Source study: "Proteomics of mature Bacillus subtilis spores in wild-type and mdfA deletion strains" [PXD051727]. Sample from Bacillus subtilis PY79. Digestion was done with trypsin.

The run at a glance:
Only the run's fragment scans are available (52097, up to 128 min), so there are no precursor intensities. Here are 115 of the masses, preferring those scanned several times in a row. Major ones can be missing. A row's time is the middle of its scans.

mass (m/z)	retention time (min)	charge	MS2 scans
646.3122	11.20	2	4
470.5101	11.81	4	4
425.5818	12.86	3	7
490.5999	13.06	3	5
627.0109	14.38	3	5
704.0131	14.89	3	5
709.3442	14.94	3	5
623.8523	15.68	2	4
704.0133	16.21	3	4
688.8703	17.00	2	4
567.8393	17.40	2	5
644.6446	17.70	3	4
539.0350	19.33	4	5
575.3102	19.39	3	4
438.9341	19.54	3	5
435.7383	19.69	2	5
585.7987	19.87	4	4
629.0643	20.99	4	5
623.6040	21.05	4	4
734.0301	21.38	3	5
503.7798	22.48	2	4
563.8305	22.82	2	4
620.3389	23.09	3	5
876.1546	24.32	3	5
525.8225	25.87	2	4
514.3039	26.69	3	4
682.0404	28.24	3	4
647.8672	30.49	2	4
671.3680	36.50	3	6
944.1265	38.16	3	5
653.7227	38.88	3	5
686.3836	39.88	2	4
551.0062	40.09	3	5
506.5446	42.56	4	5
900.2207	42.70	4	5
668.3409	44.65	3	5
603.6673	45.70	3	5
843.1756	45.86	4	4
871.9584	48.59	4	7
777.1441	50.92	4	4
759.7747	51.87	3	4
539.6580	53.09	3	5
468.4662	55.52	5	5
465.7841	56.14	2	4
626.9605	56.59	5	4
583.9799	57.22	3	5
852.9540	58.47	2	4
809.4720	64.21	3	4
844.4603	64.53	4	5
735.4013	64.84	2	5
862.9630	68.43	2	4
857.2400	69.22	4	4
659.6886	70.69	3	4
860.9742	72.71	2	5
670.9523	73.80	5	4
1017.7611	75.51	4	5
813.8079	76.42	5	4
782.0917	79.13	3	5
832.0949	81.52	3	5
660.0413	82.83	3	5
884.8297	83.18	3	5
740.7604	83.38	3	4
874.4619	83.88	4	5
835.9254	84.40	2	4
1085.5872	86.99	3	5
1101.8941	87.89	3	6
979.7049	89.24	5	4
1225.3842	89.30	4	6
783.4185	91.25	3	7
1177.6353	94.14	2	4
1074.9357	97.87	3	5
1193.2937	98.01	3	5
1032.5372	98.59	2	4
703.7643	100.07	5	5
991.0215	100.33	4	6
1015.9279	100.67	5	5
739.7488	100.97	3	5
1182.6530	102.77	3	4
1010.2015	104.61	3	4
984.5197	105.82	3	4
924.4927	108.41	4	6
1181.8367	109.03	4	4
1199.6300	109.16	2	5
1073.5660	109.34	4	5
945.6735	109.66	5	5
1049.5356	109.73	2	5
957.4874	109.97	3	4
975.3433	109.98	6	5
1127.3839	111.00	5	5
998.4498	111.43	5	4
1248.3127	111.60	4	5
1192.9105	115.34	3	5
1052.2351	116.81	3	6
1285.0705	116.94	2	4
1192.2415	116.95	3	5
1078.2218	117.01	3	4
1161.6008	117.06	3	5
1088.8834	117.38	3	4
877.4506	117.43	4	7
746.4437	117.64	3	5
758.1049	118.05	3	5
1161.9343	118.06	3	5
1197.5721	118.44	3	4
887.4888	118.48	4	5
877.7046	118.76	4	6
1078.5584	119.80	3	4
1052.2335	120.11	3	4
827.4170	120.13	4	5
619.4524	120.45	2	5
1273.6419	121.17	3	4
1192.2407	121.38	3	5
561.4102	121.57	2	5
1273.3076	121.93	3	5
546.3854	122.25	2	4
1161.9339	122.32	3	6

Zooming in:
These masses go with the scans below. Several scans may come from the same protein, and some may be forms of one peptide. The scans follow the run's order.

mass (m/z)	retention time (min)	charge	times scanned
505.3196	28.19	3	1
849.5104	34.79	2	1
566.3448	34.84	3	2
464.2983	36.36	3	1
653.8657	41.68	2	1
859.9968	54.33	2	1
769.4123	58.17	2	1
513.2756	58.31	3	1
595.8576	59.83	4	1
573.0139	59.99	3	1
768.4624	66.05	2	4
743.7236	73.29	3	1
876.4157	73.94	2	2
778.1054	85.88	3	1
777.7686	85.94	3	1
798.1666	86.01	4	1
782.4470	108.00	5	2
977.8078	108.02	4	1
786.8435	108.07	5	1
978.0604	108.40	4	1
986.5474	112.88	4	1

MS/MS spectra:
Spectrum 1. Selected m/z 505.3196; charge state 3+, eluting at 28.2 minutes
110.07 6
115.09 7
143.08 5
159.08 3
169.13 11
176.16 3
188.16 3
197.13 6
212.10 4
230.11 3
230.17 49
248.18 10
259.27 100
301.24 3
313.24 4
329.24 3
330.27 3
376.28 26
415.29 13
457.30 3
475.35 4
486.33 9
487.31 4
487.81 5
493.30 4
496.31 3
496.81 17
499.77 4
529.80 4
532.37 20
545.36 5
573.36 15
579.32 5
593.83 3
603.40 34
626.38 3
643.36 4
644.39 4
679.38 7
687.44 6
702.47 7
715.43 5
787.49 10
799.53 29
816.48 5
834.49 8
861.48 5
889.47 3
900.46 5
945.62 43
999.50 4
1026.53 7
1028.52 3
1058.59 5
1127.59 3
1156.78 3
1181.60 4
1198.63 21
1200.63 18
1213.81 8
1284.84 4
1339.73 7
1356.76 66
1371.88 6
ID: AASAGK[+229.1629]PVAGVK[+229.1629]
Assignment confidence: very high
Competing matches: -
Source protein: Putative acyl--CoA ligase YdaB (ydaB, P96575)
Annotation:
110.07 6 n/a
115.09 7 a2+
143.08 5 b2+
159.08 3 n/a
169.13 11 n/a
176.16 3 n/a
188.16 3 n/a
197.13 6 n/a
212.10 4 b3-H2O+
230.11 3 b3+
230.17 49 tag ion
248.18 10 n/a
259.27 100 n/a
301.24 3 n/a
313.24 4 n/a
329.24 3 n/a
330.27 3 n/a
376.28 26 y1+
415.29 13 n/a
457.30 3 n/a
475.35 4 y2+
486.33 9 int. AGK[+229.1629]
487.31 4 n/a
487.81 5 n/a
493.30 4 n/a
496.31 3 n/a
496.81 17 n/a
499.77 4 n/a
529.80 4 n/a
532.37 20 y3+
545.36 5 n/a
573.36 15 int. SAGK[+229.1629]
579.32 5 n/a
593.83 3 n/a
603.40 34 y4+
626.38 3 n/a
643.36 4 n/a
644.39 4 n/a
679.38 7 n/a
687.44 6 a6+
702.47 7 y5+
715.43 5 b6+
787.49 10 n/a
799.53 29 y6+
816.48 5 n/a
834.49 8 n/a
861.48 5 n/a
889.47 3 n/a
900.46 5 n/a
945.62 43 n/a
999.50 4 n/a
1026.53 7 n/a
1028.52 3 n/a
1058.59 5 n/a
1127.59 3 n/a
1156.78 3 y7+
1181.60 4 n/a
1198.63 21 n/a
1200.63 18 n/a
1213.81 8 y8+
1284.84 4 y9+
1339.73 7 n/a
1356.76 66 n/a
1371.88 6 y10+

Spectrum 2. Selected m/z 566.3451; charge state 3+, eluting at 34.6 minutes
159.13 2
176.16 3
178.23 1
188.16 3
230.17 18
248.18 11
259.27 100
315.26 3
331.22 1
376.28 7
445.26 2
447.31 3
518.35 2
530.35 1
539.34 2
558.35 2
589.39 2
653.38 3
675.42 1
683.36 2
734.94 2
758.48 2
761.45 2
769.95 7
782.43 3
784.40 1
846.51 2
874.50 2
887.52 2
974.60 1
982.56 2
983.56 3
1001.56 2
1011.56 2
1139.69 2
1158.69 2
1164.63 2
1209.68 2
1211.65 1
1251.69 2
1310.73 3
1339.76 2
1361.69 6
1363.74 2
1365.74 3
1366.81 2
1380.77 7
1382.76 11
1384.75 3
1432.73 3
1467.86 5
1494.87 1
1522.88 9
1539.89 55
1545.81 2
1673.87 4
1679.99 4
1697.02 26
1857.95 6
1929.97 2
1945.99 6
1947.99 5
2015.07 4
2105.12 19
ID: [+229.1629]-TNIK[+229.1629]ENYK[+229.1629]
Assignment confidence: high
Competing matches: -
Source protein: Stage V sporulation protein AC (spoVAC, P40868)
Annotation:
159.13 2 n/a
176.16 3 n/a
178.23 1 n/a
188.16 3 n/a
230.17 18 tag ion
248.18 11 n/a
259.27 100 n/a
315.26 3 n/a
331.22 1 b1+
376.28 7 y1+
445.26 2 b2+
447.31 3 n/a
518.35 2 n/a
530.35 1 a3+
539.34 2 y2+
558.35 2 b3+
589.39 2 n/a
653.38 3 y3+
675.42 1 n/a
683.36 2 n/a
734.94 2 n/a
758.48 2 n/a
761.45 2 n/a
769.95 7 n/a
782.43 3 y4+
784.40 1 n/a
846.51 2 n/a
874.50 2 n/a
887.52 2 n/a
974.60 1 n/a
982.56 2 n/a
983.56 3 n/a
1001.56 2 n/a
1011.56 2 n/a
1139.69 2 y5+
1158.69 2 b6+
1164.63 2 n/a
1209.68 2 n/a
1211.65 1 n/a
1251.69 2 n/a
1310.73 3 n/a
1339.76 2 n/a
1361.69 6 n/a
1363.74 2 n/a
1365.74 3 n/a
1366.81 2 y7+
1380.77 7 n/a
1382.76 11 n/a
1384.75 3 n/a
1432.73 3 n/a
1467.86 5 n/a
1494.87 1 n/a
1522.88 9 n/a
1539.89 55 n/a
1545.81 2 n/a
1673.87 4 n/a
1679.99 4 n/a
1697.02 26 p+
1857.95 6 n/a
1929.97 2 n/a
1945.99 6 n/a
1947.99 5 n/a
2015.07 4 n/a
2105.12 19 n/a

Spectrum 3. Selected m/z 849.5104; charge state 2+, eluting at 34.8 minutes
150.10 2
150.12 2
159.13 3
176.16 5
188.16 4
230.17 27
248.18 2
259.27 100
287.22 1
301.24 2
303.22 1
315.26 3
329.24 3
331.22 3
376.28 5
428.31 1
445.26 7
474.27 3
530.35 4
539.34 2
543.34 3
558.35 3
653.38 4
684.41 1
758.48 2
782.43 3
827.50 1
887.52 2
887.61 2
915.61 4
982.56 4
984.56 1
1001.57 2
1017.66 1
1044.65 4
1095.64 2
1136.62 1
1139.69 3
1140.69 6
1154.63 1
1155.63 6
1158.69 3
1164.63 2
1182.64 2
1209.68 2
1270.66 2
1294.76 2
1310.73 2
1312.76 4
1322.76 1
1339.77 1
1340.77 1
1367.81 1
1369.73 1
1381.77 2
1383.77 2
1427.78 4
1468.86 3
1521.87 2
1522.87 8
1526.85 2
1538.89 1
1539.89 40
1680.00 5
ID: [+229.1629]-TNIK[+229.1629]ENYK[+229.1629] via the M+1 peak
Assignment confidence: very high
Competing matches: -
Source protein: Stage V sporulation protein AC (spoVAC, P40868)
Annotation:
150.10 2 n/a
150.12 2 n/a
159.13 3 n/a
176.16 5 n/a
188.16 4 n/a
230.17 27 tag ion
248.18 2 n/a
259.27 100 n/a
287.22 1 n/a
301.24 2 n/a
303.22 1 a1+
315.26 3 n/a
329.24 3 n/a
331.22 3 b1+
376.28 5 y1+
428.31 1 n/a
445.26 7 b2+
474.27 3 n/a
530.35 4 a3+
539.34 2 y2+
543.34 3 n/a
558.35 3 b3+
653.38 4 y3+
684.41 1 n/a
758.48 2 n/a
782.43 3 y4+
827.50 1 n/a
887.52 2 n/a
887.61 2 a4+
915.61 4 b4+
982.56 4 n/a
984.56 1 n/a
1001.57 2 n/a
1017.66 1 n/a
1044.65 4 b5+
1095.64 2 n/a
1136.62 1 n/a
1139.69 3 y5+
1140.69 6 b6-H2O+
1154.63 1 n/a
1155.63 6 n/a
1158.69 3 b6+
1164.63 2 n/a
1182.64 2 n/a
1209.68 2 n/a
1270.66 2 n/a
1294.76 2 n/a
1310.73 2 n/a
1312.76 4 n/a
1322.76 1 n/a
1339.77 1 n/a
1340.77 1 n/a
1367.81 1 n/a
1369.73 1 n/a
1381.77 2 n/a
1383.77 2 n/a
1427.78 4 n/a
1468.86 3 n/a
1521.87 2 n/a
1522.87 8 n/a
1526.85 2 n/a
1538.89 1 n/a
1539.89 40 n/a
1680.00 5 n/a

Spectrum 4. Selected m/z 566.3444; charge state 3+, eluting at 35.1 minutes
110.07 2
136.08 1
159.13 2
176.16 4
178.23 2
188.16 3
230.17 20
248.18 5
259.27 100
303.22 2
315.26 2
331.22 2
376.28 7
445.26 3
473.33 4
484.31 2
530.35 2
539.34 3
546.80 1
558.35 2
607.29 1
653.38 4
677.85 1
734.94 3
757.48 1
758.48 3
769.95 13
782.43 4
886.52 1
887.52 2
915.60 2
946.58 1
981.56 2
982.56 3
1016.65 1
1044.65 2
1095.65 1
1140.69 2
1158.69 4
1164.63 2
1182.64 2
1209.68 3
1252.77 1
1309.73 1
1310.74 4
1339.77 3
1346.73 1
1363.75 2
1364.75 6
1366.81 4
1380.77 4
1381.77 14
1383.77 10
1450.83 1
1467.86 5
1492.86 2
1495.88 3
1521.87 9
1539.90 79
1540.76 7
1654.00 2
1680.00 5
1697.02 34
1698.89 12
Same precursor as scan 2. Shared peaks include that scan's b2+, b3+, b6+, y1+, y2+, y3+, y4+ and y7+.
ID: [+229.1629]-TNIK[+229.1629]ENYK[+229.1629]
Assignment confidence: high
Competing matches: -
Source protein: Stage V sporulation protein AC (spoVAC, P40868)
Annotation:
110.07 2 n/a
136.08 1 immonium Y
159.13 2 n/a
176.16 4 n/a
178.23 2 n/a
188.16 3 n/a
230.17 20 tag ion
248.18 5 n/a
259.27 100 n/a
303.22 2 a1+
315.26 2 n/a
331.22 2 b1+
376.28 7 y1+
445.26 3 b2+
473.33 4 n/a
484.31 2 n/a
530.35 2 a3+
539.34 3 y2+
546.80 1 n/a
558.35 2 b3+
607.29 1 n/a
653.38 4 y3+
677.85 1 n/a
734.94 3 n/a
757.48 1 n/a
758.48 3 n/a
769.95 13 n/a
782.43 4 y4+
886.52 1 n/a
887.52 2 n/a
915.60 2 b4+
946.58 1 n/a
981.56 2 n/a
982.56 3 n/a
1016.65 1 a5+
1044.65 2 b5+
1095.65 1 n/a
1140.69 2 b6-H2O+
1158.69 4 b6+
1164.63 2 n/a
1182.64 2 n/a
1209.68 3 n/a
1252.77 1 y6+
1309.73 1 n/a
1310.74 4 n/a
1339.77 3 n/a
1346.73 1 n/a
1363.75 2 n/a
1364.75 6 n/a
1366.81 4 y7+
1380.77 4 n/a
1381.77 14 n/a
1383.77 10 n/a
1450.83 1 n/a
1467.86 5 n/a
1492.86 2 n/a
1495.88 3 n/a
1521.87 9 n/a
1539.90 79 n/a
1540.76 7 n/a
1654.00 2 n/a
1680.00 5 n/a
1697.02 34 p+
1698.89 12 n/a

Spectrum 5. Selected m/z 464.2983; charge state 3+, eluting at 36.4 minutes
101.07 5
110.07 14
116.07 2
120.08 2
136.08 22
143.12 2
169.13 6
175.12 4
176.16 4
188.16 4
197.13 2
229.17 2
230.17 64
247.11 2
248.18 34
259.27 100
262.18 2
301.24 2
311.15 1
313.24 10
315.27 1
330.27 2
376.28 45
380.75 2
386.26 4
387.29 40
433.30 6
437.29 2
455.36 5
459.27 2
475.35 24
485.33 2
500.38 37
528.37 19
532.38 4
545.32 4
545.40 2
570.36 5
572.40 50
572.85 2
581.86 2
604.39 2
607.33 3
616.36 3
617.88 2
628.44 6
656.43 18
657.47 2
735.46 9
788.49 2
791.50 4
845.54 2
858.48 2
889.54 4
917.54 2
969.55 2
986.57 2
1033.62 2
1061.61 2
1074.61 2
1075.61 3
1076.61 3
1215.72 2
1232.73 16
ID: no peptide assigned

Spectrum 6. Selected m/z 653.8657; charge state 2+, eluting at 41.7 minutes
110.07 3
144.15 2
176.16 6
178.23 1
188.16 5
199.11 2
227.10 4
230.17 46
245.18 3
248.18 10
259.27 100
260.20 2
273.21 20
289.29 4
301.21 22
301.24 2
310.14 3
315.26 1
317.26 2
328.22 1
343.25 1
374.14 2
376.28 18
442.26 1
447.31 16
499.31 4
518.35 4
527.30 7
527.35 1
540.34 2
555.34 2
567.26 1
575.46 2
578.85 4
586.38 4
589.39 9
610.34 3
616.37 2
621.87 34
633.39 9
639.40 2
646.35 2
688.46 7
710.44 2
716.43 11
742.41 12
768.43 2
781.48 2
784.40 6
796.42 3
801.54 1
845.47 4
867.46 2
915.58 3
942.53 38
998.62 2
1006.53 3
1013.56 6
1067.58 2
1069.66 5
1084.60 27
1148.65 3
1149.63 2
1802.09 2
ID: [+229.1629]-APEM[+15.9949]WAK[+229.1629]
Assignment confidence: very high
Competing matches: -
Source protein: Major intracellular serine protease (isp, P11018)
Annotation:
110.07 3 n/a
144.15 2 n/a
176.16 6 n/a
178.23 1 n/a
188.16 5 n/a
199.11 2 n/a
227.10 4 n/a
230.17 46 tag ion
245.18 3 n/a
248.18 10 n/a
259.27 100 n/a
260.20 2 n/a
273.21 20 a1+
289.29 4 n/a
301.21 22 b1+
301.24 2 n/a
310.14 3 n/a
315.26 1 n/a
317.26 2 n/a
328.22 1 n/a
343.25 1 n/a
374.14 2 n/a
376.28 18 y1+
442.26 1 n/a
447.31 16 y2+
499.31 4 a3+
518.35 4 n/a
527.30 7 b3+
527.35 1 n/a
540.34 2 n/a
555.34 2 n/a
567.26 1 n/a
575.46 2 n/a
578.85 4 n/a
586.38 4 n/a
589.39 9 n/a
610.34 3 b4-CH4SO+
616.37 2 y3-NH3+
621.87 34 p-CH4SO++
633.39 9 y3+
639.40 2 n/a
646.35 2 n/a
688.46 7 n/a
710.44 2 n/a
716.43 11 y4-CH4SO+
742.41 12 n/a
768.43 2 n/a
781.48 2 n/a
784.40 6 n/a
796.42 3 b5-CH4SO+
801.54 1 n/a
845.47 4 y5-CH4SO+
867.46 2 b6-CH4SO+
915.58 3 n/a
942.53 38 y6-CH4SO+
998.62 2 n/a
1006.53 3 y6+
1013.56 6 n/a
1067.58 2 n/a
1069.66 5 n/a
1084.60 27 n/a
1148.65 3 n/a
1149.63 2 n/a
1802.09 2 n/a

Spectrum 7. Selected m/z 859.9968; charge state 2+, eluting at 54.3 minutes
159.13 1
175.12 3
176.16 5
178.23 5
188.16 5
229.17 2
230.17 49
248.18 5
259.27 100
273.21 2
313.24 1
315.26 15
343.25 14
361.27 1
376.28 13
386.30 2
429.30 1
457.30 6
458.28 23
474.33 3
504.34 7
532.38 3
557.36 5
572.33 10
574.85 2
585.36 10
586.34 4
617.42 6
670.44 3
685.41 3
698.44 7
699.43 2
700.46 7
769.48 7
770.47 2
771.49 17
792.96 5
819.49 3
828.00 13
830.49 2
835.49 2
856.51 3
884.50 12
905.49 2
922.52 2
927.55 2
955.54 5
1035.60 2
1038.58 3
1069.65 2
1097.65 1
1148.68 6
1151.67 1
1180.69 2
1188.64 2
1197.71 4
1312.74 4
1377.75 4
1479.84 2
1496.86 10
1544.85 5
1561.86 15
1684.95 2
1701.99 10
ID: [+229.1629]-INQLAN[+0.9840]AM[+15.9949]LQK[+229.1629]
Assignment confidence: very high
Competing matches: -
Source protein: Putative acyl--CoA ligase YdaB (ydaB, P96575)
Annotation:
159.13 1 n/a
175.12 3 n/a
176.16 5 n/a
178.23 5 n/a
188.16 5 n/a
229.17 2 n/a
230.17 49 tag ion
248.18 5 n/a
259.27 100 n/a
273.21 2 n/a
313.24 1 n/a
315.26 15 a1+
343.25 14 b1+
361.27 1 n/a
376.28 13 y1+
386.30 2 n/a
429.30 1 a2+
457.30 6 b2+
458.28 23 n/a
474.33 3 n/a
504.34 7 y2+
532.38 3 n/a
557.36 5 a3+
572.33 10 n/a
574.85 2 n/a
585.36 10 b3+
586.34 4 n/a
617.42 6 y3+
670.44 3 a4+
685.41 3 n/a
698.44 7 b4+
699.43 2 n/a
700.46 7 y4-CH4SO+
769.48 7 b5+
770.47 2 n/a
771.49 17 y5-CH4SO+
792.96 5 n/a
819.49 3 n/a
828.00 13 p-CH4SO++
830.49 2 n/a
835.49 2 y5+
856.51 3 a6+
884.50 12 b6+
905.49 2 n/a
922.52 2 n/a
927.55 2 a7+
955.54 5 b7+
1035.60 2 n/a
1038.58 3 b8-CH4SO+
1069.65 2 n/a
1097.65 1 n/a
1148.68 6 n/a
1151.67 1 b9-CH4SO+
1180.69 2 n/a
1188.64 2 n/a
1197.71 4 n/a
1312.74 4 y10-CH4SO+
1377.75 4 n/a
1479.84 2 n/a
1496.86 10 n/a
1544.85 5 n/a
1561.86 15 n/a
1684.95 2 n/a
1701.99 10 n/a

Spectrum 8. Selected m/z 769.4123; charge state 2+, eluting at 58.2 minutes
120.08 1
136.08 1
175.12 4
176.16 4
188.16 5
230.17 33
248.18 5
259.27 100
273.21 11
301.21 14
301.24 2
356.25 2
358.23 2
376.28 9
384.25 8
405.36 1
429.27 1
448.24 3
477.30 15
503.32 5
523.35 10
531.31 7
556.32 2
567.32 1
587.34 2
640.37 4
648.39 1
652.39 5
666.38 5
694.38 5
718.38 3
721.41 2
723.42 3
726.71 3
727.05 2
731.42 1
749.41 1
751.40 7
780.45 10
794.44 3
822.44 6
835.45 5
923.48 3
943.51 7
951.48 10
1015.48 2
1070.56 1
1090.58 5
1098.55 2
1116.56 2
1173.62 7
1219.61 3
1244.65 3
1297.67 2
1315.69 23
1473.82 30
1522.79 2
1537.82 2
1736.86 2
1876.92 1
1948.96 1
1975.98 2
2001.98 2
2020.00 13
ID: [+229.1629]-AM[+15.9949]FYGAEFK[+229.1629]
Assignment confidence: very high
Competing matches: -
Source protein: Putative acyl--CoA ligase YdaB (ydaB, P96575)
Annotation:
120.08 1 immonium F
136.08 1 immonium Y
175.12 4 n/a
176.16 4 n/a
188.16 5 n/a
230.17 33 tag ion
248.18 5 n/a
259.27 100 n/a
273.21 11 a1+
301.21 14 b1+
301.24 2 n/a
356.25 2 n/a
358.23 2 n/a
376.28 9 y1+
384.25 8 b2-CH4SO+
405.36 1 n/a
429.27 1 n/a
448.24 3 b2+
477.30 15 n/a
503.32 5 n/a
523.35 10 y2+
531.31 7 b3-CH4SO+
556.32 2 n/a
567.32 1 a3+
587.34 2 n/a
640.37 4 n/a
648.39 1 n/a
652.39 5 y3+
666.38 5 n/a
694.38 5 b4-CH4SO+
718.38 3 n/a
721.41 2 n/a
723.42 3 y4+
726.71 3 n/a
727.05 2 n/a
731.42 1 n/a
749.41 1 n/a
751.40 7 b5-CH4SO+
780.45 10 y5+
794.44 3 n/a
822.44 6 b6-CH4SO+
835.45 5 n/a
923.48 3 n/a
943.51 7 y6+
951.48 10 b7-CH4SO+
1015.48 2 b7+
1070.56 1 n/a
1090.58 5 y7+
1098.55 2 b8-CH4SO+
1116.56 2 n/a
1173.62 7 y8-CH4SO+
1219.61 3 y8-H2O+
1244.65 3 n/a
1297.67 2 n/a
1315.69 23 n/a
1473.82 30 n/a
1522.79 2 n/a
1537.82 2 p+
1736.86 2 n/a
1876.92 1 n/a
1948.96 1 n/a
1975.98 2 n/a
2001.98 2 n/a
2020.00 13 n/a

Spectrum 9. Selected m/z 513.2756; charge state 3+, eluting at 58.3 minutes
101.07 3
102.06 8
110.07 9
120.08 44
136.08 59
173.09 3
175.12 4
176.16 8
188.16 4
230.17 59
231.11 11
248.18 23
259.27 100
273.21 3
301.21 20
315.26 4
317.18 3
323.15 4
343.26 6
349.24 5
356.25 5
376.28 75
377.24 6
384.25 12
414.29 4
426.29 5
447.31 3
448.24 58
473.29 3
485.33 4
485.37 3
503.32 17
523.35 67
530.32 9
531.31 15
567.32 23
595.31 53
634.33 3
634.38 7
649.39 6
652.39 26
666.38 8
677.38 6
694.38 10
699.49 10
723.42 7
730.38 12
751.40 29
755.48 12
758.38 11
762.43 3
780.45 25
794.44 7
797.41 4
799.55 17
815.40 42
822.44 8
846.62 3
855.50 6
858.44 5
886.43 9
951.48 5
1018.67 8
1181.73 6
The same neutral mass as scan 8, at another charge and at about the same time. The peaks in common include that scan's b1+, b2+, y1+, y2+, y3+, y4+ and y5+.
ID: [+229.1629]-AM[+15.9949]FYGAEFK[+229.1629]
Assignment confidence: very high
Competing matches: -
Source protein: Putative acyl--CoA ligase YdaB (ydaB, P96575)
Annotation:
101.07 3 n/a
102.06 8 immonium E
110.07 9 n/a
120.08 44 immonium F
136.08 59 immonium Y
173.09 3 n/a
175.12 4 n/a
176.16 8 n/a
188.16 4 n/a
230.17 59 tag ion
231.11 11 n/a
248.18 23 n/a
259.27 100 n/a
273.21 3 a1+
301.21 20 b1+
315.26 4 n/a
317.18 3 n/a
323.15 4 n/a
343.26 6 n/a
349.24 5 n/a
356.25 5 n/a
376.28 75 y1+
377.24 6 n/a
384.25 12 b2-CH4SO+
414.29 4 n/a
426.29 5 n/a
447.31 3 n/a
448.24 58 b2+
473.29 3 n/a
485.33 4 n/a
485.37 3 n/a
503.32 17 n/a
523.35 67 y2+
530.32 9 n/a
531.31 15 b3-CH4SO+
567.32 23 a3+
595.31 53 b3+
634.33 3 n/a
634.38 7 y3-H2O+
649.39 6 n/a
652.39 26 y3+
666.38 8 n/a
677.38 6 n/a
694.38 10 b4-CH4SO+
699.49 10 n/a
723.42 7 y4+
730.38 12 a4+
751.40 29 b5-CH4SO+
755.48 12 n/a
758.38 11 b4+
762.43 3 y5-H2O+
780.45 25 y5+
794.44 7 n/a
797.41 4 n/a
799.55 17 n/a
815.40 42 b5+
822.44 8 b6-CH4SO+
846.62 3 n/a
855.50 6 n/a
858.44 5 a6+
886.43 9 b6+
951.48 5 b7-CH4SO+
1018.67 8 n/a
1181.73 6 n/a

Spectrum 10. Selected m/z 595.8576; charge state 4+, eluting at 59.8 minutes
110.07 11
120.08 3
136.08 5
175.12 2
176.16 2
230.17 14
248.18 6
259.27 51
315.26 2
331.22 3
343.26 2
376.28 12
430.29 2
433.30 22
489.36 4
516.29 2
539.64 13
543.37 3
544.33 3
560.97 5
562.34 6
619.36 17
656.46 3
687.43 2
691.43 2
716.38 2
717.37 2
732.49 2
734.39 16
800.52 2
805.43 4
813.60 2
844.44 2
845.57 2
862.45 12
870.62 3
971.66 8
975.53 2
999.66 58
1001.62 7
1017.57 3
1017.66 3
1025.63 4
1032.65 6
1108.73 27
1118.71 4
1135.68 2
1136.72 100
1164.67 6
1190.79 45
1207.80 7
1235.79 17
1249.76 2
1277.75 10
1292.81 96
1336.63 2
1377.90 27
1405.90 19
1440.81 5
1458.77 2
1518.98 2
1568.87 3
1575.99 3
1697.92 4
ID: [+229.1629]-LLK[+229.1629]GEHVGLIGAN[+0.9840]GEGK[+229.1629]
Assignment confidence: very high
Competing matches: -
Source protein: Uncharacterized ABC transporter ATP-binding protein YfmM (yfmM, O34512)
Annotation:
110.07 11 immonium H
120.08 3 n/a
136.08 5 n/a
175.12 2 n/a
176.16 2 n/a
230.17 14 tag ion
248.18 6 n/a
259.27 51 n/a
315.26 2 a1+
331.22 3 n/a
343.26 2 b1+
376.28 12 y1+
430.29 2 n/a
433.30 22 y2+
489.36 4 n/a
516.29 2 n/a
539.64 13 n/a
543.37 3 n/a
544.33 3 y3-H2O+
560.97 5 n/a
562.34 6 y3+
619.36 17 y4+
656.46 3 n/a
687.43 2 n/a
691.43 2 n/a
716.38 2 y5-H2O+
717.37 2 y5-NH3+
732.49 2 n/a
734.39 16 y5+
800.52 2 n/a
805.43 4 y6+
813.60 2 b3+
844.44 2 y7-H2O+
845.57 2 n/a
862.45 12 y7+
870.62 3 b4+
971.66 8 a5+
975.53 2 y8+
999.66 58 b5+
1001.62 7 n/a
1017.57 3 n/a
1017.66 3 n/a
1025.63 4 n/a
1032.65 6 n/a
1108.73 27 a6+
1118.71 4 b6-H2O+
1135.68 2 n/a
1136.72 100 b6+
1164.67 6 n/a
1190.79 45 n/a
1207.80 7 a7+
1235.79 17 b7+
1249.76 2 n/a
1277.75 10 n/a
1292.81 96 b8+
1336.63 2 n/a
1377.90 27 a9+
1405.90 19 b9+
1440.81 5 n/a
1458.77 2 n/a
1518.98 2 b10+
1568.87 3 n/a
1575.99 3 b11+
1697.92 4 n/a

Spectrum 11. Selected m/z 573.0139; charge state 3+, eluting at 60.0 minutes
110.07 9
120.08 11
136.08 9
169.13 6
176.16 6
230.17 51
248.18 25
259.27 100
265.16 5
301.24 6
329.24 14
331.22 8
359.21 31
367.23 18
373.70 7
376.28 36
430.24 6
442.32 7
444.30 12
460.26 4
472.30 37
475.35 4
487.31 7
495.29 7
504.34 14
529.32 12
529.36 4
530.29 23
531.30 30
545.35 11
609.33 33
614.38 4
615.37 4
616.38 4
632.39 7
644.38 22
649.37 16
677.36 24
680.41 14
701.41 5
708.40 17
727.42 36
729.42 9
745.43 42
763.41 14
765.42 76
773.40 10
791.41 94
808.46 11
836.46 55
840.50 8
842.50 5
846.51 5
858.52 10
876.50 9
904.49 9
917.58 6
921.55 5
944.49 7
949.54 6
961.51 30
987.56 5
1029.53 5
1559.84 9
ID: [+229.1629]-ETAITILNQQK[+229.1629]
Assignment confidence: very high
Competing matches: -
Source protein: Methylthioribose-1-phosphate isomerase (mtnA, O31662)
Annotation:
110.07 9 n/a
120.08 11 n/a
136.08 9 n/a
169.13 6 n/a
176.16 6 n/a
230.17 51 tag ion
248.18 25 n/a
259.27 100 n/a
265.16 5 n/a
301.24 6 n/a
329.24 14 n/a
331.22 8 a1+
359.21 31 b1+
367.23 18 n/a
373.70 7 n/a
376.28 36 y1+
430.24 6 n/a
442.32 7 n/a
444.30 12 n/a
460.26 4 b2+
472.30 37 n/a
475.35 4 n/a
487.31 7 y2-NH3+
495.29 7 n/a
504.34 14 y2+
529.32 12 n/a
529.36 4 n/a
530.29 23 n/a
531.30 30 b3+
545.35 11 n/a
609.33 33 n/a
614.38 4 y3-H2O+
615.37 4 y3-NH3+
616.38 4 n/a
632.39 7 y3+
644.38 22 b4+
649.37 16 n/a
677.36 24 n/a
680.41 14 n/a
701.41 5 n/a
708.40 17 n/a
727.42 36 b5-H2O+
729.42 9 y4-NH3+
745.43 42 b5+
763.41 14 n/a
765.42 76 n/a
773.40 10 n/a
791.41 94 n/a
808.46 11 n/a
836.46 55 n/a
840.50 8 b6-H2O+
842.50 5 y5-NH3+
846.51 5 n/a
858.52 10 b6+
876.50 9 n/a
904.49 9 n/a
917.58 6 n/a
921.55 5 n/a
944.49 7 n/a
949.54 6 n/a
961.51 30 n/a
987.56 5 n/a
1029.53 5 n/a
1559.84 9 n/a

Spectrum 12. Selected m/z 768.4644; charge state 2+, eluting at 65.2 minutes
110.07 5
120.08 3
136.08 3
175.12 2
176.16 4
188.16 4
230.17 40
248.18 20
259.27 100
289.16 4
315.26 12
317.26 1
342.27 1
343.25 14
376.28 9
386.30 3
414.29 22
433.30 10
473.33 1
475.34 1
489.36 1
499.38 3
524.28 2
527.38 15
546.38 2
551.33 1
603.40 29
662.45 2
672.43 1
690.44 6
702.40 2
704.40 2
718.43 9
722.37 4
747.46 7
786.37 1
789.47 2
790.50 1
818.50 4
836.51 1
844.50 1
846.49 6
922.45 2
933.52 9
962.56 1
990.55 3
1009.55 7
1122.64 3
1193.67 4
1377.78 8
ID: [+229.1629]-IALYGAN[+0.9840]GIGK[+229.1629]
Assignment confidence: very high
Competing matches: -
Source protein: Uncharacterized ABC transporter ATP-binding protein YfmM (yfmM, O34512)
Annotation:
110.07 5 n/a
120.08 3 n/a
136.08 3 immonium Y
175.12 2 n/a
176.16 4 n/a
188.16 4 n/a
230.17 40 tag ion
248.18 20 n/a
259.27 100 n/a
289.16 4 n/a
315.26 12 a1+
317.26 1 n/a
342.27 1 n/a
343.25 14 b1+
376.28 9 y1+
386.30 3 a2+
414.29 22 b2+
433.30 10 y2+
473.33 1 n/a
475.34 1 n/a
489.36 1 n/a
499.38 3 a3+
524.28 2 n/a
527.38 15 b3+
546.38 2 y3+
551.33 1 n/a
603.40 29 y4+
662.45 2 a4+
672.43 1 b4-H2O+
690.44 6 b4+
702.40 2 n/a
704.40 2 n/a
718.43 9 y5+
722.37 4 n/a
747.46 7 b5+
786.37 1 n/a
789.47 2 y6+
790.50 1 a6+
818.50 4 b6+
836.51 1 n/a
844.50 1 n/a
846.49 6 y7+
922.45 2 n/a
933.52 9 b7+
962.56 1 a8+
990.55 3 b8+
1009.55 7 y8+
1122.64 3 y9+
1193.67 4 y10+
1377.78 8 n/a

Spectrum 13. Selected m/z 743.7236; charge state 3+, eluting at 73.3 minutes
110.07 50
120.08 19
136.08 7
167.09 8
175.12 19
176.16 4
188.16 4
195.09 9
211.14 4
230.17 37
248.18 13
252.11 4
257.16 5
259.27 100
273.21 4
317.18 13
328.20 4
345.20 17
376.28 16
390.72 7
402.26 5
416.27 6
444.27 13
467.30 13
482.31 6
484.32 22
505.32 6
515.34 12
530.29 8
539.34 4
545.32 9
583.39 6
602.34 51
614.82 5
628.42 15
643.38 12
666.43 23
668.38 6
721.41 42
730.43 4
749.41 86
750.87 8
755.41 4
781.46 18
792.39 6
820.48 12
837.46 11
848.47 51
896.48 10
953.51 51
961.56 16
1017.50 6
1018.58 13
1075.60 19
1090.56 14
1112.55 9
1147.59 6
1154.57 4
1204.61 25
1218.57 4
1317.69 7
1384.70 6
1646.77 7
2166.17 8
ID: [+229.1629]-DVTGFVLGGHGDDM[+15.9949]VPLVR
Assignment confidence: very high
Competing matches: -
Source protein: Malate dehydrogenase (mdh, P49814)
Annotation:
110.07 50 immonium H
120.08 19 immonium F
136.08 7 n/a
167.09 8 int. GH-CO
175.12 19 y1+
176.16 4 n/a
188.16 4 n/a
195.09 9 int. GH
211.14 4 int. PL
230.17 37 tag ion
248.18 13 n/a
252.11 4 int. GGH
257.16 5 y2-NH3+
259.27 100 n/a
273.21 4 n/a
317.18 13 n/a
328.20 4 n/a
345.20 17 b1+
376.28 16 n/a
390.72 7 n/a
402.26 5 n/a
416.27 6 a2+
444.27 13 b2+
467.30 13 y4-NH3+
482.31 6 n/a
484.32 22 y4+
505.32 6 n/a
515.34 12 n/a
530.29 8 n/a
539.34 4 n/a
545.32 9 b3+
583.39 6 y5+
602.34 51 b4+
614.82 5 n/a
628.42 15 n/a
643.38 12 n/a
666.43 23 y6-CH4SO+
668.38 6 n/a
721.41 42 a5+
730.43 4 y6+
749.41 86 b5+
750.87 8 n/a
755.41 4 n/a
781.46 18 y7-CH4SO+
792.39 6 n/a
820.48 12 a6+
837.46 11 n/a
848.47 51 b6+
896.48 10 y8-CH4SO+
953.51 51 y9-CH4SO+
961.56 16 b7+
1017.50 6 y9+
1018.58 13 b8+
1075.60 19 b9+
1090.56 14 y10-CH4SO+
1112.55 9 n/a
1147.59 6 y11-CH4SO+
1154.57 4 y10+
1204.61 25 y12-CH4SO+
1218.57 4 n/a
1317.69 7 y13-CH4SO+
1384.70 6 b12+
1646.77 7 b14+
2166.17 8 n/a

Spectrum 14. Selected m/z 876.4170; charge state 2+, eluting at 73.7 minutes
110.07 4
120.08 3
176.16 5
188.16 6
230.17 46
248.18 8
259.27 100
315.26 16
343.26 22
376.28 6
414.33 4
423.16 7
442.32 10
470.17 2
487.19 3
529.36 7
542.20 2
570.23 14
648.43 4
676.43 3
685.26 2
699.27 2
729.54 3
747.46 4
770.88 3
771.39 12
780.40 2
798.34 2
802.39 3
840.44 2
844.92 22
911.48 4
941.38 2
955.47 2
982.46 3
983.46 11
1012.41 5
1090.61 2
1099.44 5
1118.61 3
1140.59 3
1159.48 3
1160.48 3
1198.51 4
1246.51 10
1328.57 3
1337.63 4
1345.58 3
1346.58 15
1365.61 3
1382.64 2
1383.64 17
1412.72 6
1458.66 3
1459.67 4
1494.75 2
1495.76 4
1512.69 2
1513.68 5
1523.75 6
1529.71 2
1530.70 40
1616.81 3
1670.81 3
ID: not identified

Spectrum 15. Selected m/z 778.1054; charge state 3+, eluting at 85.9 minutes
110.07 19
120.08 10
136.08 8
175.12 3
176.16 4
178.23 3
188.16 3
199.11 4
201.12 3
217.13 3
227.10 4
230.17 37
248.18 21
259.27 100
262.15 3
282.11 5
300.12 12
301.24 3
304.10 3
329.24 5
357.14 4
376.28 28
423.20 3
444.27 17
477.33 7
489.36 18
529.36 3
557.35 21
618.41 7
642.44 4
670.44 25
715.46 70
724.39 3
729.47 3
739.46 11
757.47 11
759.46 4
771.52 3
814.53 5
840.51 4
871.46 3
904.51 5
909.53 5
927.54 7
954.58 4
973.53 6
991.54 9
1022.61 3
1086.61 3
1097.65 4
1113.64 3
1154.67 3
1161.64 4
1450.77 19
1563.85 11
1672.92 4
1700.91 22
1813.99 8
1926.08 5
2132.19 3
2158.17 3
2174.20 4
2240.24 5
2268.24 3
ID: [+229.1629]-VDIISM[+15.9949]SLGGPSDVPELK[+229.1629] via the M+1 peak
Assignment confidence: very high
Competing matches: -
Source protein: Major intracellular serine protease (isp, P11018)
Annotation:
110.07 19 n/a
120.08 10 n/a
136.08 8 n/a
175.12 3 n/a
176.16 4 n/a
178.23 3 n/a
188.16 3 n/a
199.11 4 n/a
201.12 3 n/a
217.13 3 n/a
227.10 4 n/a
230.17 37 tag ion
248.18 21 n/a
259.27 100 n/a
262.15 3 n/a
282.11 5 int. PSD-H2O
300.12 12 int. PSD
301.24 3 a1+
304.10 3 n/a
329.24 5 b1+
357.14 4 int. GPSD
376.28 28 y1+
423.20 3 n/a
444.27 17 b2+
477.33 7 n/a
489.36 18 y2+
529.36 3 a3+
557.35 21 b3+
618.41 7 y3+
642.44 4 a4+
670.44 25 b4+
715.46 70 y4+
724.39 3 n/a
729.47 3 a5+
739.46 11 b5-H2O+
757.47 11 b5+
759.46 4 n/a
771.52 3 n/a
814.53 5 y5+
840.51 4 b6-CH4SO+
871.46 3 n/a
904.51 5 b6+
909.53 5 n/a
927.54 7 b7-CH4SO+
954.58 4 n/a
973.53 6 b7-H2O+
991.54 9 b7+
1022.61 3 n/a
1086.61 3 b8-H2O+
1097.65 4 b9-CH4SO+
1113.64 3 y8+
1154.67 3 b10-CH4SO+
1161.64 4 b9+
1450.77 19 n/a
1563.85 11 n/a
1672.92 4 n/a
1700.91 22 n/a
1813.99 8 n/a
1926.08 5 n/a
2132.19 3 n/a
2158.17 3 n/a
2174.20 4 n/a
2240.24 5 n/a
2268.24 3 n/a

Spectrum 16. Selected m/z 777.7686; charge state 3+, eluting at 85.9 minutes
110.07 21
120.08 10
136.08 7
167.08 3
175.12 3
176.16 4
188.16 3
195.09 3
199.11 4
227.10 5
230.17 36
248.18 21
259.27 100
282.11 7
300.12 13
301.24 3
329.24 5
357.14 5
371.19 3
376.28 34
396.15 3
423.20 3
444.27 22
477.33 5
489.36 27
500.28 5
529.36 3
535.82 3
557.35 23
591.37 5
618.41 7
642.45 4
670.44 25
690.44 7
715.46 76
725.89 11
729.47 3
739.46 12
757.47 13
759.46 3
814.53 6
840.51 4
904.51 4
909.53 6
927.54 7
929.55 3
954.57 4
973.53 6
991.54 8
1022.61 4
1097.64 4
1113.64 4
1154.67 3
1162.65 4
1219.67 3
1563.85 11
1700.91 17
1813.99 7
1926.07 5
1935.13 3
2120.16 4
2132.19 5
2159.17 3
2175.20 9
ID: [+229.1629]-VDIISM[+15.9949]SLGGPSDVPELK[+229.1629]
Assignment confidence: very high
Competing matches: -
Source protein: Major intracellular serine protease (isp, P11018)
Annotation:
110.07 21 n/a
120.08 10 n/a
136.08 7 n/a
167.08 3 n/a
175.12 3 n/a
176.16 4 n/a
188.16 3 n/a
195.09 3 n/a
199.11 4 int. PE-CO
227.10 5 int. PE
230.17 36 tag ion
248.18 21 n/a
259.27 100 n/a
282.11 7 int. PSD-H2O
300.12 13 int. PSD
301.24 3 a1+
329.24 5 b1+
357.14 5 int. GPSD
371.19 3 n/a
376.28 34 y1+
396.15 3 n/a
423.20 3 n/a
444.27 22 b2+
477.33 5 n/a
489.36 27 y2+
500.28 5 y7-NH3++
529.36 3 a3+
535.82 3 n/a
557.35 23 b3+
591.37 5 n/a
618.41 7 y3+
642.45 4 a4+
670.44 25 b4+
690.44 7 n/a
715.46 76 y4+
725.89 11 n/a
729.47 3 a5+
739.46 12 b5-H2O+
757.47 13 b5+
759.46 3 n/a
814.53 6 y5+
840.51 4 b6-CH4SO+
904.51 4 b6+
909.53 6 n/a
927.54 7 b7-CH4SO+
929.55 3 y6+
954.57 4 n/a
973.53 6 b7-H2O+
991.54 8 b7+
1022.61 4 n/a
1097.64 4 b9-CH4SO+
1113.64 4 y8+
1154.67 3 b10-CH4SO+
1162.65 4 n/a
1219.67 3 n/a
1563.85 11 n/a
1700.91 17 n/a
1813.99 7 n/a
1926.07 5 n/a
1935.13 3 n/a
2120.16 4 n/a
2132.19 5 n/a
2159.17 3 n/a
2175.20 9 n/a

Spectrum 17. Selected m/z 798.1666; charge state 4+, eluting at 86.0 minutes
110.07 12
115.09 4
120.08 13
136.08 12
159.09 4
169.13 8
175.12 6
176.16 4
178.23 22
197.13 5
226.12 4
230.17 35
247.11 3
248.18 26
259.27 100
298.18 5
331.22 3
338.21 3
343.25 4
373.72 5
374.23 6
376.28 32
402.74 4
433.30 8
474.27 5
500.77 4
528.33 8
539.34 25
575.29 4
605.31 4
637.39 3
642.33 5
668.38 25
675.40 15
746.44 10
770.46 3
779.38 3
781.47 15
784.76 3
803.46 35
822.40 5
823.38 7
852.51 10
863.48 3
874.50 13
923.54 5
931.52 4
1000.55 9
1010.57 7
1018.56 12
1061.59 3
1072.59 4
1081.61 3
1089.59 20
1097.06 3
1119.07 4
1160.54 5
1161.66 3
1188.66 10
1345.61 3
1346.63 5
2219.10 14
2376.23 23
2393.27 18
ID: [+229.1629]-IGQFAGAGSAVPVTGFANSM[+15.9949]ASAALEYK[+229.1629]
Assignment confidence: high
Competing matches: -
Source protein: Stage V sporulation protein AC (spoVAC, P40868)
Annotation:
110.07 12 n/a
115.09 4 n/a
120.08 13 immonium F
136.08 12 immonium Y
159.09 4 n/a
169.13 8 int. VP-CO
175.12 6 n/a
176.16 4 n/a
178.23 22 n/a
197.13 5 int. VP
226.12 4 n/a
230.17 35 tag ion
247.11 3 n/a
248.18 26 n/a
259.27 100 n/a
298.18 5 int. PVT
331.22 3 n/a
338.21 3 n/a
343.25 4 b1+
373.72 5 n/a
374.23 6 n/a
376.28 32 y1+
402.74 4 n/a
433.30 8 n/a
474.27 5 n/a
500.77 4 n/a
528.33 8 b3+
539.34 25 y2+
575.29 4 n/a
605.31 4 n/a
637.39 3 n/a
642.33 5 n/a
668.38 25 y3+
675.40 15 b4+
746.44 10 b5+
770.46 3 n/a
779.38 3 n/a
781.47 15 y4+
784.76 3 n/a
803.46 35 b6+
822.40 5 n/a
823.38 7 n/a
852.51 10 y5+
863.48 3 n/a
874.50 13 b7+
923.54 5 y6+
931.52 4 b8+
1000.55 9 b9-H2O+
1010.57 7 y7+
1018.56 12 b9+
1061.59 3 a10+
1072.59 4 n/a
1081.61 3 y8+
1089.59 20 b10+
1097.06 3 n/a
1119.07 4 n/a
1160.54 5 n/a
1161.66 3 n/a
1188.66 10 b11+
1345.61 3 n/a
1346.63 5 n/a
2219.10 14 n/a
2376.23 23 n/a
2393.27 18 n/a

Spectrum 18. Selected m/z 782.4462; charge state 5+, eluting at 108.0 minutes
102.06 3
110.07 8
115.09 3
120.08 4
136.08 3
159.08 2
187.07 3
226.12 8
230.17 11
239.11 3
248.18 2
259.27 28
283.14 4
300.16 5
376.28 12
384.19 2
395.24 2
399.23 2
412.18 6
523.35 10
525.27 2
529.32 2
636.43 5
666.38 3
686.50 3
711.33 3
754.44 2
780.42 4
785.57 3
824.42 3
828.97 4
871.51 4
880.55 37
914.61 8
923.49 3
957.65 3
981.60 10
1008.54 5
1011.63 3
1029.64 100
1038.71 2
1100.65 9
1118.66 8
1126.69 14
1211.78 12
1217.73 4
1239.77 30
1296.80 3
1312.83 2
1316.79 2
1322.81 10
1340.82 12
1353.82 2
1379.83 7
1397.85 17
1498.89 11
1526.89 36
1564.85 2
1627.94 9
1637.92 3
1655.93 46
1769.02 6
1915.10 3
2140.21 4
ID: [+229.1629]-VK[+229.1629]VEDPLTGEELPQGEIGEIVVHTPFLFK[+229.1629]
Assignment confidence: very high
Competing matches: -
Source protein: Putative acyl--CoA ligase YdaB (ydaB, P96575)
Annotation:
102.06 3 immonium E
110.07 8 immonium H
115.09 3 n/a
120.08 4 immonium F
136.08 3 n/a
159.08 2 int. TG
187.07 3 int. GE
226.12 8 int. PQ
230.17 11 tag ion
239.11 3 int. HT
248.18 2 n/a
259.27 28 n/a
283.14 4 int. PQG
300.16 5 int. GEI
376.28 12 y1+
384.19 2 n/a
395.24 2 n/a
399.23 2 int. GEIV
412.18 6 int. PQGE
523.35 10 y2+
525.27 2 int. PQGEI
529.32 2 n/a
636.43 5 y3+
666.38 3 n/a
686.50 3 b2+
711.33 3 n/a
754.44 2 n/a
780.42 4 n/a
785.57 3 b3+
824.42 3 n/a
828.97 4 n/a
871.51 4 n/a
880.55 37 y5+
914.61 8 b4+
923.49 3 n/a
957.65 3 n/a
981.60 10 y6+
1008.54 5 n/a
1011.63 3 b5-H2O+
1029.64 100 b5+
1038.71 2 n/a
1100.65 9 y7-H2O+
1118.66 8 y7+
1126.69 14 b6+
1211.78 12 a7+
1217.73 4 y8+
1239.77 30 b7+
1296.80 3 n/a
1312.83 2 a8+
1316.79 2 y9+
1322.81 10 b8-H2O+
1340.82 12 b8+
1353.82 2 n/a
1379.83 7 b9-H2O+
1397.85 17 b9+
1498.89 11 a10+
1526.89 36 b10+
1564.85 2 n/a
1627.94 9 a11+
1637.92 3 b11-H2O+
1655.93 46 b11+
1769.02 6 b12+
1915.10 3 y15+
2140.21 4 y17+

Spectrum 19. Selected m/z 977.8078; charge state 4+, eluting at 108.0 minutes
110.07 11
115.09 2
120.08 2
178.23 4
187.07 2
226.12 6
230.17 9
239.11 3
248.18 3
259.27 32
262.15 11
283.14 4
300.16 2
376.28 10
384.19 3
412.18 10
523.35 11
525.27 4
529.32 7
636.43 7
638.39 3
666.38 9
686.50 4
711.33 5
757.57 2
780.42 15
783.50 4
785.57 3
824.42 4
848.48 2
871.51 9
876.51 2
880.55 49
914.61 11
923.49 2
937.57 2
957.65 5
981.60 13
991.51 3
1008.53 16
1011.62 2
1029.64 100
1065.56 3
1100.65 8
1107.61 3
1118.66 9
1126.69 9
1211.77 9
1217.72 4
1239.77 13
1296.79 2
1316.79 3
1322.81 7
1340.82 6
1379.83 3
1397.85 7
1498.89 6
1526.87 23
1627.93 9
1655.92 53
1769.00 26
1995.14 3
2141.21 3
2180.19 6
Same neutral mass as scan 18, at another charge and at about the same time. Shared peaks include that scan's y1+, y2+, y3+, y5+, y6+, y7+, y8+ and y9+.
ID: [+229.1629]-VK[+229.1629]VEDPLTGEELPQGEIGEIVVHTPFLFK[+229.1629]
Assignment confidence: very high
Competing matches: -
Source protein: Putative acyl--CoA ligase YdaB (ydaB, P96575)
Annotation:
110.07 11 immonium H
115.09 2 n/a
120.08 2 immonium F
178.23 4 n/a
187.07 2 int. GE
226.12 6 int. PQ
230.17 9 tag ion
239.11 3 int. HT
248.18 3 n/a
259.27 32 n/a
262.15 11 n/a
283.14 4 int. PQG
300.16 2 int. GEI
376.28 10 y1+
384.19 3 n/a
412.18 10 int. PQGE
523.35 11 y2+
525.27 4 int. PQGEI
529.32 7 n/a
636.43 7 y3+
638.39 3 n/a
666.38 9 n/a
686.50 4 b2+
711.33 5 n/a
757.57 2 a3+
780.42 15 n/a
783.50 4 y4+
785.57 3 b3+
824.42 4 n/a
848.48 2 n/a
871.51 9 n/a
876.51 2 b12-NH3++
880.55 49 y5+
914.61 11 b4+
923.49 2 n/a
937.57 2 n/a
957.65 5 n/a
981.60 13 y6+
991.51 3 n/a
1008.53 16 n/a
1011.62 2 b5-H2O+
1029.64 100 b5+
1065.56 3 n/a
1100.65 8 y7-H2O+
1107.61 3 n/a
1118.66 9 y7+
1126.69 9 b6+
1211.77 9 a7+
1217.72 4 y8+
1239.77 13 b7+
1296.79 2 n/a
1316.79 3 y9+
1322.81 7 b8-H2O+
1340.82 6 b8+
1379.83 3 b9-H2O+
1397.85 7 b9+
1498.89 6 n/a
1526.87 23 n/a
1627.93 9 a11+
1655.92 53 b11+
1769.00 26 b12+
1995.14 3 n/a
2141.21 3 n/a
2180.19 6 b16+

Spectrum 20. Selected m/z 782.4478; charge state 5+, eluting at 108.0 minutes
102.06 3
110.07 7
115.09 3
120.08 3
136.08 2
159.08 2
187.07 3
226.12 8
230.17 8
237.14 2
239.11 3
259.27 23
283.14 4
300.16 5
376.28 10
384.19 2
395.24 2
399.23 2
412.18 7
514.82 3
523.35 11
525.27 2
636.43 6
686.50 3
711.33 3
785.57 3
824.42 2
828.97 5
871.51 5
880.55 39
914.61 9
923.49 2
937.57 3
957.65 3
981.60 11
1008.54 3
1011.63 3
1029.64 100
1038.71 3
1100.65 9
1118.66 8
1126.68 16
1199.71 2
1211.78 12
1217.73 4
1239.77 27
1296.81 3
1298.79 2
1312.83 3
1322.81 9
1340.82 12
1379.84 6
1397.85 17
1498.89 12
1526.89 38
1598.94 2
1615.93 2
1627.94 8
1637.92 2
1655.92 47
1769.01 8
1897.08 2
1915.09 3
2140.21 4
Same neutral mass as scan 19, in a different charge state and at about the same time. Shared peaks include that scan's b12+, y1+, y2+, y3+, y5+, y6+, y7+ and y8+.
ID: [+229.1629]-VK[+229.1629]VEDPLTGEELPQGEIGEIVVHTPFLFK[+229.1629]
Assignment confidence: very high
Competing matches: -
Source protein: Putative acyl--CoA ligase YdaB (ydaB, P96575)
Annotation:
102.06 3 immonium E
110.07 7 immonium H
115.09 3 n/a
120.08 3 immonium F
136.08 2 n/a
159.08 2 int. TG
187.07 3 int. GE
226.12 8 int. PQ
230.17 8 tag ion
237.14 2 int. VH
239.11 3 int. HT
259.27 23 n/a
283.14 4 int. PQG
300.16 5 int. GEI
376.28 10 y1+
384.19 2 n/a
395.24 2 n/a
399.23 2 int. GEIV
412.18 7 int. PQGE
514.82 3 n/a
523.35 11 y2+
525.27 2 int. PQGEI
636.43 6 y3+
686.50 3 b2+
711.33 3 n/a
785.57 3 b3+
824.42 2 n/a
828.97 5 n/a
871.51 5 n/a
880.55 39 y5+
914.61 9 b4+
923.49 2 n/a
937.57 3 n/a
957.65 3 n/a
981.60 11 y6+
1008.54 3 n/a
1011.63 3 b5-H2O+
1029.64 100 b5+
1038.71 3 n/a
1100.65 9 y7-H2O+
1118.66 8 y7+
1126.68 16 b6+
1199.71 2 y8-H2O+
1211.78 12 a7+
1217.73 4 y8+
1239.77 27 b7+
1296.81 3 n/a
1298.79 2 y9-H2O+
1312.83 3 a8+
1322.81 9 b8-H2O+
1340.82 12 b8+
1379.84 6 b9-H2O+
1397.85 17 b9+
1498.89 12 a10+
1526.89 38 b10+
1598.94 2 n/a
1615.93 2 y12+
1627.94 8 a11+
1637.92 2 b11-H2O+
1655.92 47 b11+
1769.01 8 b12+
1897.08 2 y15-H2O+
1915.09 3 y15+
2140.21 4 y17+

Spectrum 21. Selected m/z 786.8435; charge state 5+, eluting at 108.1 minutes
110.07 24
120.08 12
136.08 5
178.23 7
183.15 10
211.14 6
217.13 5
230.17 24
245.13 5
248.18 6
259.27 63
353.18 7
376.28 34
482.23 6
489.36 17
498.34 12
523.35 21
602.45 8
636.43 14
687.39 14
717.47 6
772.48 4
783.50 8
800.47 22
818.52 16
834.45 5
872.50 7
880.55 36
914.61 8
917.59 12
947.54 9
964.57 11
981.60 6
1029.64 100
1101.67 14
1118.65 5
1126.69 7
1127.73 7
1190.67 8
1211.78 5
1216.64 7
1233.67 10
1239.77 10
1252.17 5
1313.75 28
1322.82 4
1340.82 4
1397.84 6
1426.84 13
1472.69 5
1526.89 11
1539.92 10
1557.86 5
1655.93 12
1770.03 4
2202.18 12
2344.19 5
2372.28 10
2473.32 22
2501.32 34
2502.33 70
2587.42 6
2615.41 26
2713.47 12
Against scan 20, the neutral mass is about 21.98 Da heavier. The peaks in common include scan 20's b10+, b11+, y1+, y2+, y3+, y5+, y6+ and y7+.
ID: [+229.1629]-VK[+229.1629]VEDPLTGEELPQGEIGEIVVHTPFLFK[+229.1629] with a sodium ion in place of a proton (+21.982 Da) (unlocalised)
Assignment confidence: high
Competing matches: -
Source protein: Putative acyl--CoA ligase YdaB (ydaB, P96575)
Annotation:
110.07 24 immonium H
120.08 12 immonium F
136.08 5 n/a
178.23 7 n/a
183.15 10 int. PL-CO
211.14 6 int. PL
217.13 5 int. PF-CO
230.17 24 tag ion
245.13 5 int. PF
248.18 6 n/a
259.27 63 n/a
353.18 7 n/a
376.28 34 y1+
482.23 6 n/a
489.36 17 n/a
498.34 12 n/a
523.35 21 y2+
602.45 8 n/a
636.43 14 y3+
687.39 14 n/a
717.47 6 n/a
772.48 4 n/a
783.50 8 y4+
800.47 22 n/a
818.52 16 n/a
834.45 5 n/a
872.50 7 n/a
880.55 36 y5+
914.61 8 b4+
917.59 12 n/a
947.54 9 n/a
964.57 11 y6-NH3+
981.60 6 y6+
1029.64 100 b5+
1101.67 14 n/a
1118.65 5 y7+
1126.69 7 b6+
1127.73 7 n/a
1190.67 8 n/a
1211.78 5 a7+
1216.64 7 n/a
1233.67 10 n/a
1239.77 10 b7+
1252.17 5 n/a
1313.75 28 n/a
1322.82 4 b8-H2O+
1340.82 4 b8+
1397.84 6 b9+
1426.84 13 n/a
1472.69 5 n/a
1526.89 11 b10+
1539.92 10 n/a
1557.86 5 n/a
1655.93 12 b11+
1770.03 4 n/a
2202.18 12 b16+
2344.19 5 n/a
2372.28 10 b18+
2473.32 22 a19+
2501.32 34 b19+
2502.33 70 b19+ iso1
2587.42 6 n/a
2615.41 26 n/a
2713.47 12 b21+

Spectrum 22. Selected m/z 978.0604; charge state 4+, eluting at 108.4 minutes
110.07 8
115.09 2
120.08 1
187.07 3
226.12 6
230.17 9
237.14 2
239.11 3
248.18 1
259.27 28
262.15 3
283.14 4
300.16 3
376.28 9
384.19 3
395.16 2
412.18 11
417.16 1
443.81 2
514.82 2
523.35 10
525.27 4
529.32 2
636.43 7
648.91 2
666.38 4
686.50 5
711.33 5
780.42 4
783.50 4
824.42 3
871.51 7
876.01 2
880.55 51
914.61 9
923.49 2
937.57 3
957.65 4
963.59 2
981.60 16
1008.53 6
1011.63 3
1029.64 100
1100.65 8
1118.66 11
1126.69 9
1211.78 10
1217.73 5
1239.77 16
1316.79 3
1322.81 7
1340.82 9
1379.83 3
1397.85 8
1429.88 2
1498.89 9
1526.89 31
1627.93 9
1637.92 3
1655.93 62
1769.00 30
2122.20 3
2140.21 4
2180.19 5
ID: [+229.1629]-VK[+229.1629]VEDPLTGEELPQGEIGEIVVHTPFLFK[+229.1629] via the M+1 peak
Assignment confidence: very high
Competing matches: -
Source protein: Putative acyl--CoA ligase YdaB (ydaB, P96575)
Annotation:
110.07 8 immonium H
115.09 2 n/a
120.08 1 immonium F
187.07 3 int. GE
226.12 6 int. PQ
230.17 9 tag ion
237.14 2 int. VH
239.11 3 int. HT
248.18 1 n/a
259.27 28 n/a
262.15 3 n/a
283.14 4 int. PQG
300.16 3 int. GEI
376.28 9 y1+
384.19 3 n/a
395.16 2 n/a
412.18 11 int. PQGE
417.16 1 int. TGEE
443.81 2 n/a
514.82 2 n/a
523.35 10 y2+
525.27 4 int. PQGEI
529.32 2 n/a
636.43 7 y3+
648.91 2 n/a
666.38 4 n/a
686.50 5 b2+
711.33 5 n/a
780.42 4 n/a
783.50 4 y4+
824.42 3 n/a
871.51 7 n/a
876.01 2 b12-H2O++
880.55 51 y5+
914.61 9 b4+
923.49 2 n/a
937.57 3 n/a
957.65 4 n/a
963.59 2 y6-H2O+
981.60 16 y6+
1008.53 6 n/a
1011.63 3 b5-H2O+
1029.64 100 b5+
1100.65 8 y7-H2O+
1118.66 11 y7+
1126.69 9 b6+
1211.78 10 a7+
1217.73 5 y8+
1239.77 16 b7+
1316.79 3 y9+
1322.81 7 b8-H2O+
1340.82 9 b8+
1379.83 3 b9-H2O+
1397.85 8 b9+
1429.88 2 y10+
1498.89 9 a10+
1526.89 31 b10+
1627.93 9 a11+
1637.92 3 b11-H2O+
1655.93 62 b11+
1769.00 30 b12+
2122.20 3 y17-H2O+
2140.21 4 y17+
2180.19 5 b16+

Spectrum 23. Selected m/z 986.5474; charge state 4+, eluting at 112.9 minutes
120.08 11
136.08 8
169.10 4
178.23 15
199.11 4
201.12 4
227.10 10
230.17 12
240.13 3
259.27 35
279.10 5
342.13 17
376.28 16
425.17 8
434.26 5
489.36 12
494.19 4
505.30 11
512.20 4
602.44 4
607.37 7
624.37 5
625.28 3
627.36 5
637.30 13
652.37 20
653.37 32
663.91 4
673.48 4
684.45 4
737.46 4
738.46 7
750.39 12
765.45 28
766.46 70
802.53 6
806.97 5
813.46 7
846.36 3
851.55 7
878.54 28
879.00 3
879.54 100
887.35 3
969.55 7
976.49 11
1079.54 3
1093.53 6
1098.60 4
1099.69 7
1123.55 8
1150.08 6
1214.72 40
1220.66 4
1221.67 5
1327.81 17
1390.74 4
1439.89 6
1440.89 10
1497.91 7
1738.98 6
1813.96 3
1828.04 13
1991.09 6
ID: [+229.1629]-K[+229.1629]GGGEIVN[+0.9840]LLGNGSAYYAPAASLTEM[+15.9949]VEAILK[+229.1629] via the M+2 peak
Assignment confidence: moderate
Competing matches: [+229.1629]-K[+229.1629]GGGEIVNLLGN[+0.9840]GSAYYAPAASLTEM[+15.9949]VEAILK[+229.1629] via the M+2 peak (very low)
Source protein: Malate dehydrogenase (mdh, P49814)
Annotation (first sequence):
120.08 11 n/a
136.08 8 immonium Y
169.10 4 n/a
178.23 15 n/a
199.11 4 n/a
201.12 4 n/a
227.10 10 n/a
230.17 12 tag ion
240.13 3 n/a
259.27 35 n/a
279.10 5 n/a
342.13 17 n/a
376.28 16 y1+
425.17 8 n/a
434.26 5 n/a
489.36 12 y2+
494.19 4 n/a
505.30 11 n/a
512.20 4 n/a
602.44 4 y3+
607.37 7 n/a
624.37 5 n/a
625.28 3 n/a
627.36 5 n/a
637.30 13 n/a
652.37 20 n/a
653.37 32 n/a
663.91 4 n/a
673.48 4 y4+
684.45 4 b3-NH3+
737.46 4 n/a
738.46 7 n/a
750.39 12 n/a
765.45 28 n/a
766.46 70 n/a
802.53 6 y5+
806.97 5 n/a
813.46 7 n/a
846.36 3 n/a
851.55 7 n/a
878.54 28 n/a
879.00 3 n/a
879.54 100 n/a
887.35 3 n/a
969.55 7 n/a
976.49 11 n/a
1079.54 3 n/a
1093.53 6 n/a
1098.60 4 n/a
1099.69 7 b7+
1123.55 8 n/a
1150.08 6 n/a
1214.72 40 b8+
1220.66 4 n/a
1221.67 5 n/a
1327.81 17 b9+
1390.74 4 n/a
1439.89 6 n/a
1440.89 10 b10+
1497.91 7 b11+
1738.98 6 b14-NH3+
1813.96 3 n/a
1828.04 13 n/a
1991.09 6 n/a

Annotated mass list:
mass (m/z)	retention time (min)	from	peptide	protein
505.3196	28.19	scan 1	AASAGK[+229.1629]PVAGVK[+229.1629]	ydaB
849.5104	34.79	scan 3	[+229.1629]-TNIK[+229.1629]ENYK[+229.1629] via the M+1 peak	spoVAC
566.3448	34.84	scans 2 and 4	[+229.1629]-TNIK[+229.1629]ENYK[+229.1629]	spoVAC
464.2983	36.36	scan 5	unassigned	-
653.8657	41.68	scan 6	[+229.1629]-APEM[+15.9949]WAK[+229.1629]	isp
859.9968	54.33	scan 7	[+229.1629]-INQLAN[+0.9840]AM[+15.9949]LQK[+229.1629]	ydaB
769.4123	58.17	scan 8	[+229.1629]-AM[+15.9949]FYGAEFK[+229.1629]	ydaB
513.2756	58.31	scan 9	[+229.1629]-AM[+15.9949]FYGAEFK[+229.1629]	ydaB
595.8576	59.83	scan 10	[+229.1629]-LLK[+229.1629]GEHVGLIGAN[+0.9840]GEGK[+229.1629]	yfmM
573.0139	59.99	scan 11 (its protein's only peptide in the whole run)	[+229.1629]-ETAITILNQQK[+229.1629]	mtnA (rests on one peptide)
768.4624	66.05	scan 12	[+229.1629]-IALYGAN[+0.9840]GIGK[+229.1629]	yfmM
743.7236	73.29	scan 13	[+229.1629]-DVTGFVLGGHGDDM[+15.9949]VPLVR	mdh
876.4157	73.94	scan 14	unassigned	-
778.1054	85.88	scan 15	[+229.1629]-VDIISM[+15.9949]SLGGPSDVPELK[+229.1629] via the M+1 peak	isp
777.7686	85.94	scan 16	[+229.1629]-VDIISM[+15.9949]SLGGPSDVPELK[+229.1629]	isp
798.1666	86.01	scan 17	[+229.1629]-IGQFAGAGSAVPVTGFANSM[+15.9949]ASAALEYK[+229.1629]	spoVAC
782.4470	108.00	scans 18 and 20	[+229.1629]-VK[+229.1629]VEDPLTGEELPQGEIGEIVVHTPFLFK[+229.1629]	ydaB
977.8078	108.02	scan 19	[+229.1629]-VK[+229.1629]VEDPLTGEELPQGEIGEIVVHTPFLFK[+229.1629]	ydaB
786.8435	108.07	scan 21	[+229.1629]-VK[+229.1629]VEDPLTGEELPQGEIGEIVVHTPFLFK[+229.1629] with a sodium ion in place of a proton (+21.982 Da) (unlocalised)	ydaB
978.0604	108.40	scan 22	[+229.1629]-VK[+229.1629]VEDPLTGEELPQGEIGEIVVHTPFLFK[+229.1629] via the M+1 peak	ydaB
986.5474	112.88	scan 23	[+229.1629]-K[+229.1629]GGGEIVN[+0.9840]LLGNGSAYYAPAASLTEM[+15.9949]VEAILK[+229.1629] via the M+2 peak (uncertain)	mdh

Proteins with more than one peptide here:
- Scans 1, 7, 8, 9, 18, 19, 20, 21 and 22: 4 peptides of Putative acyl--CoA ligase YdaB (ydaB, P96575). These scans cover residues 37-47, 102-110 and 323-363 of its 503 residues.
- Scans 2, 3, 4 and 17: 2 peptides of Stage V sporulation protein AC (spoVAC, P40868). These scans cover residues 2-9 and 81-108 of its 150 residues.
- Scans 6, 15 and 16: 2 peptides of Major intracellular serine protease (isp, P11018). These scans cover residues 31-37 and 143-160 of its 319 residues.
- Scans 10 and 12: 2 peptides of Uncharacterized ABC transporter ATP-binding protein YfmM (yfmM, O34512). These scans cover residues 26-42 and 353-363 of its 518 residues.
- Scans 13 and 23: 2 peptides of Malate dehydrogenase (mdh, P49814). These scans cover residues 171-189 and 216-247 of its 312 residues.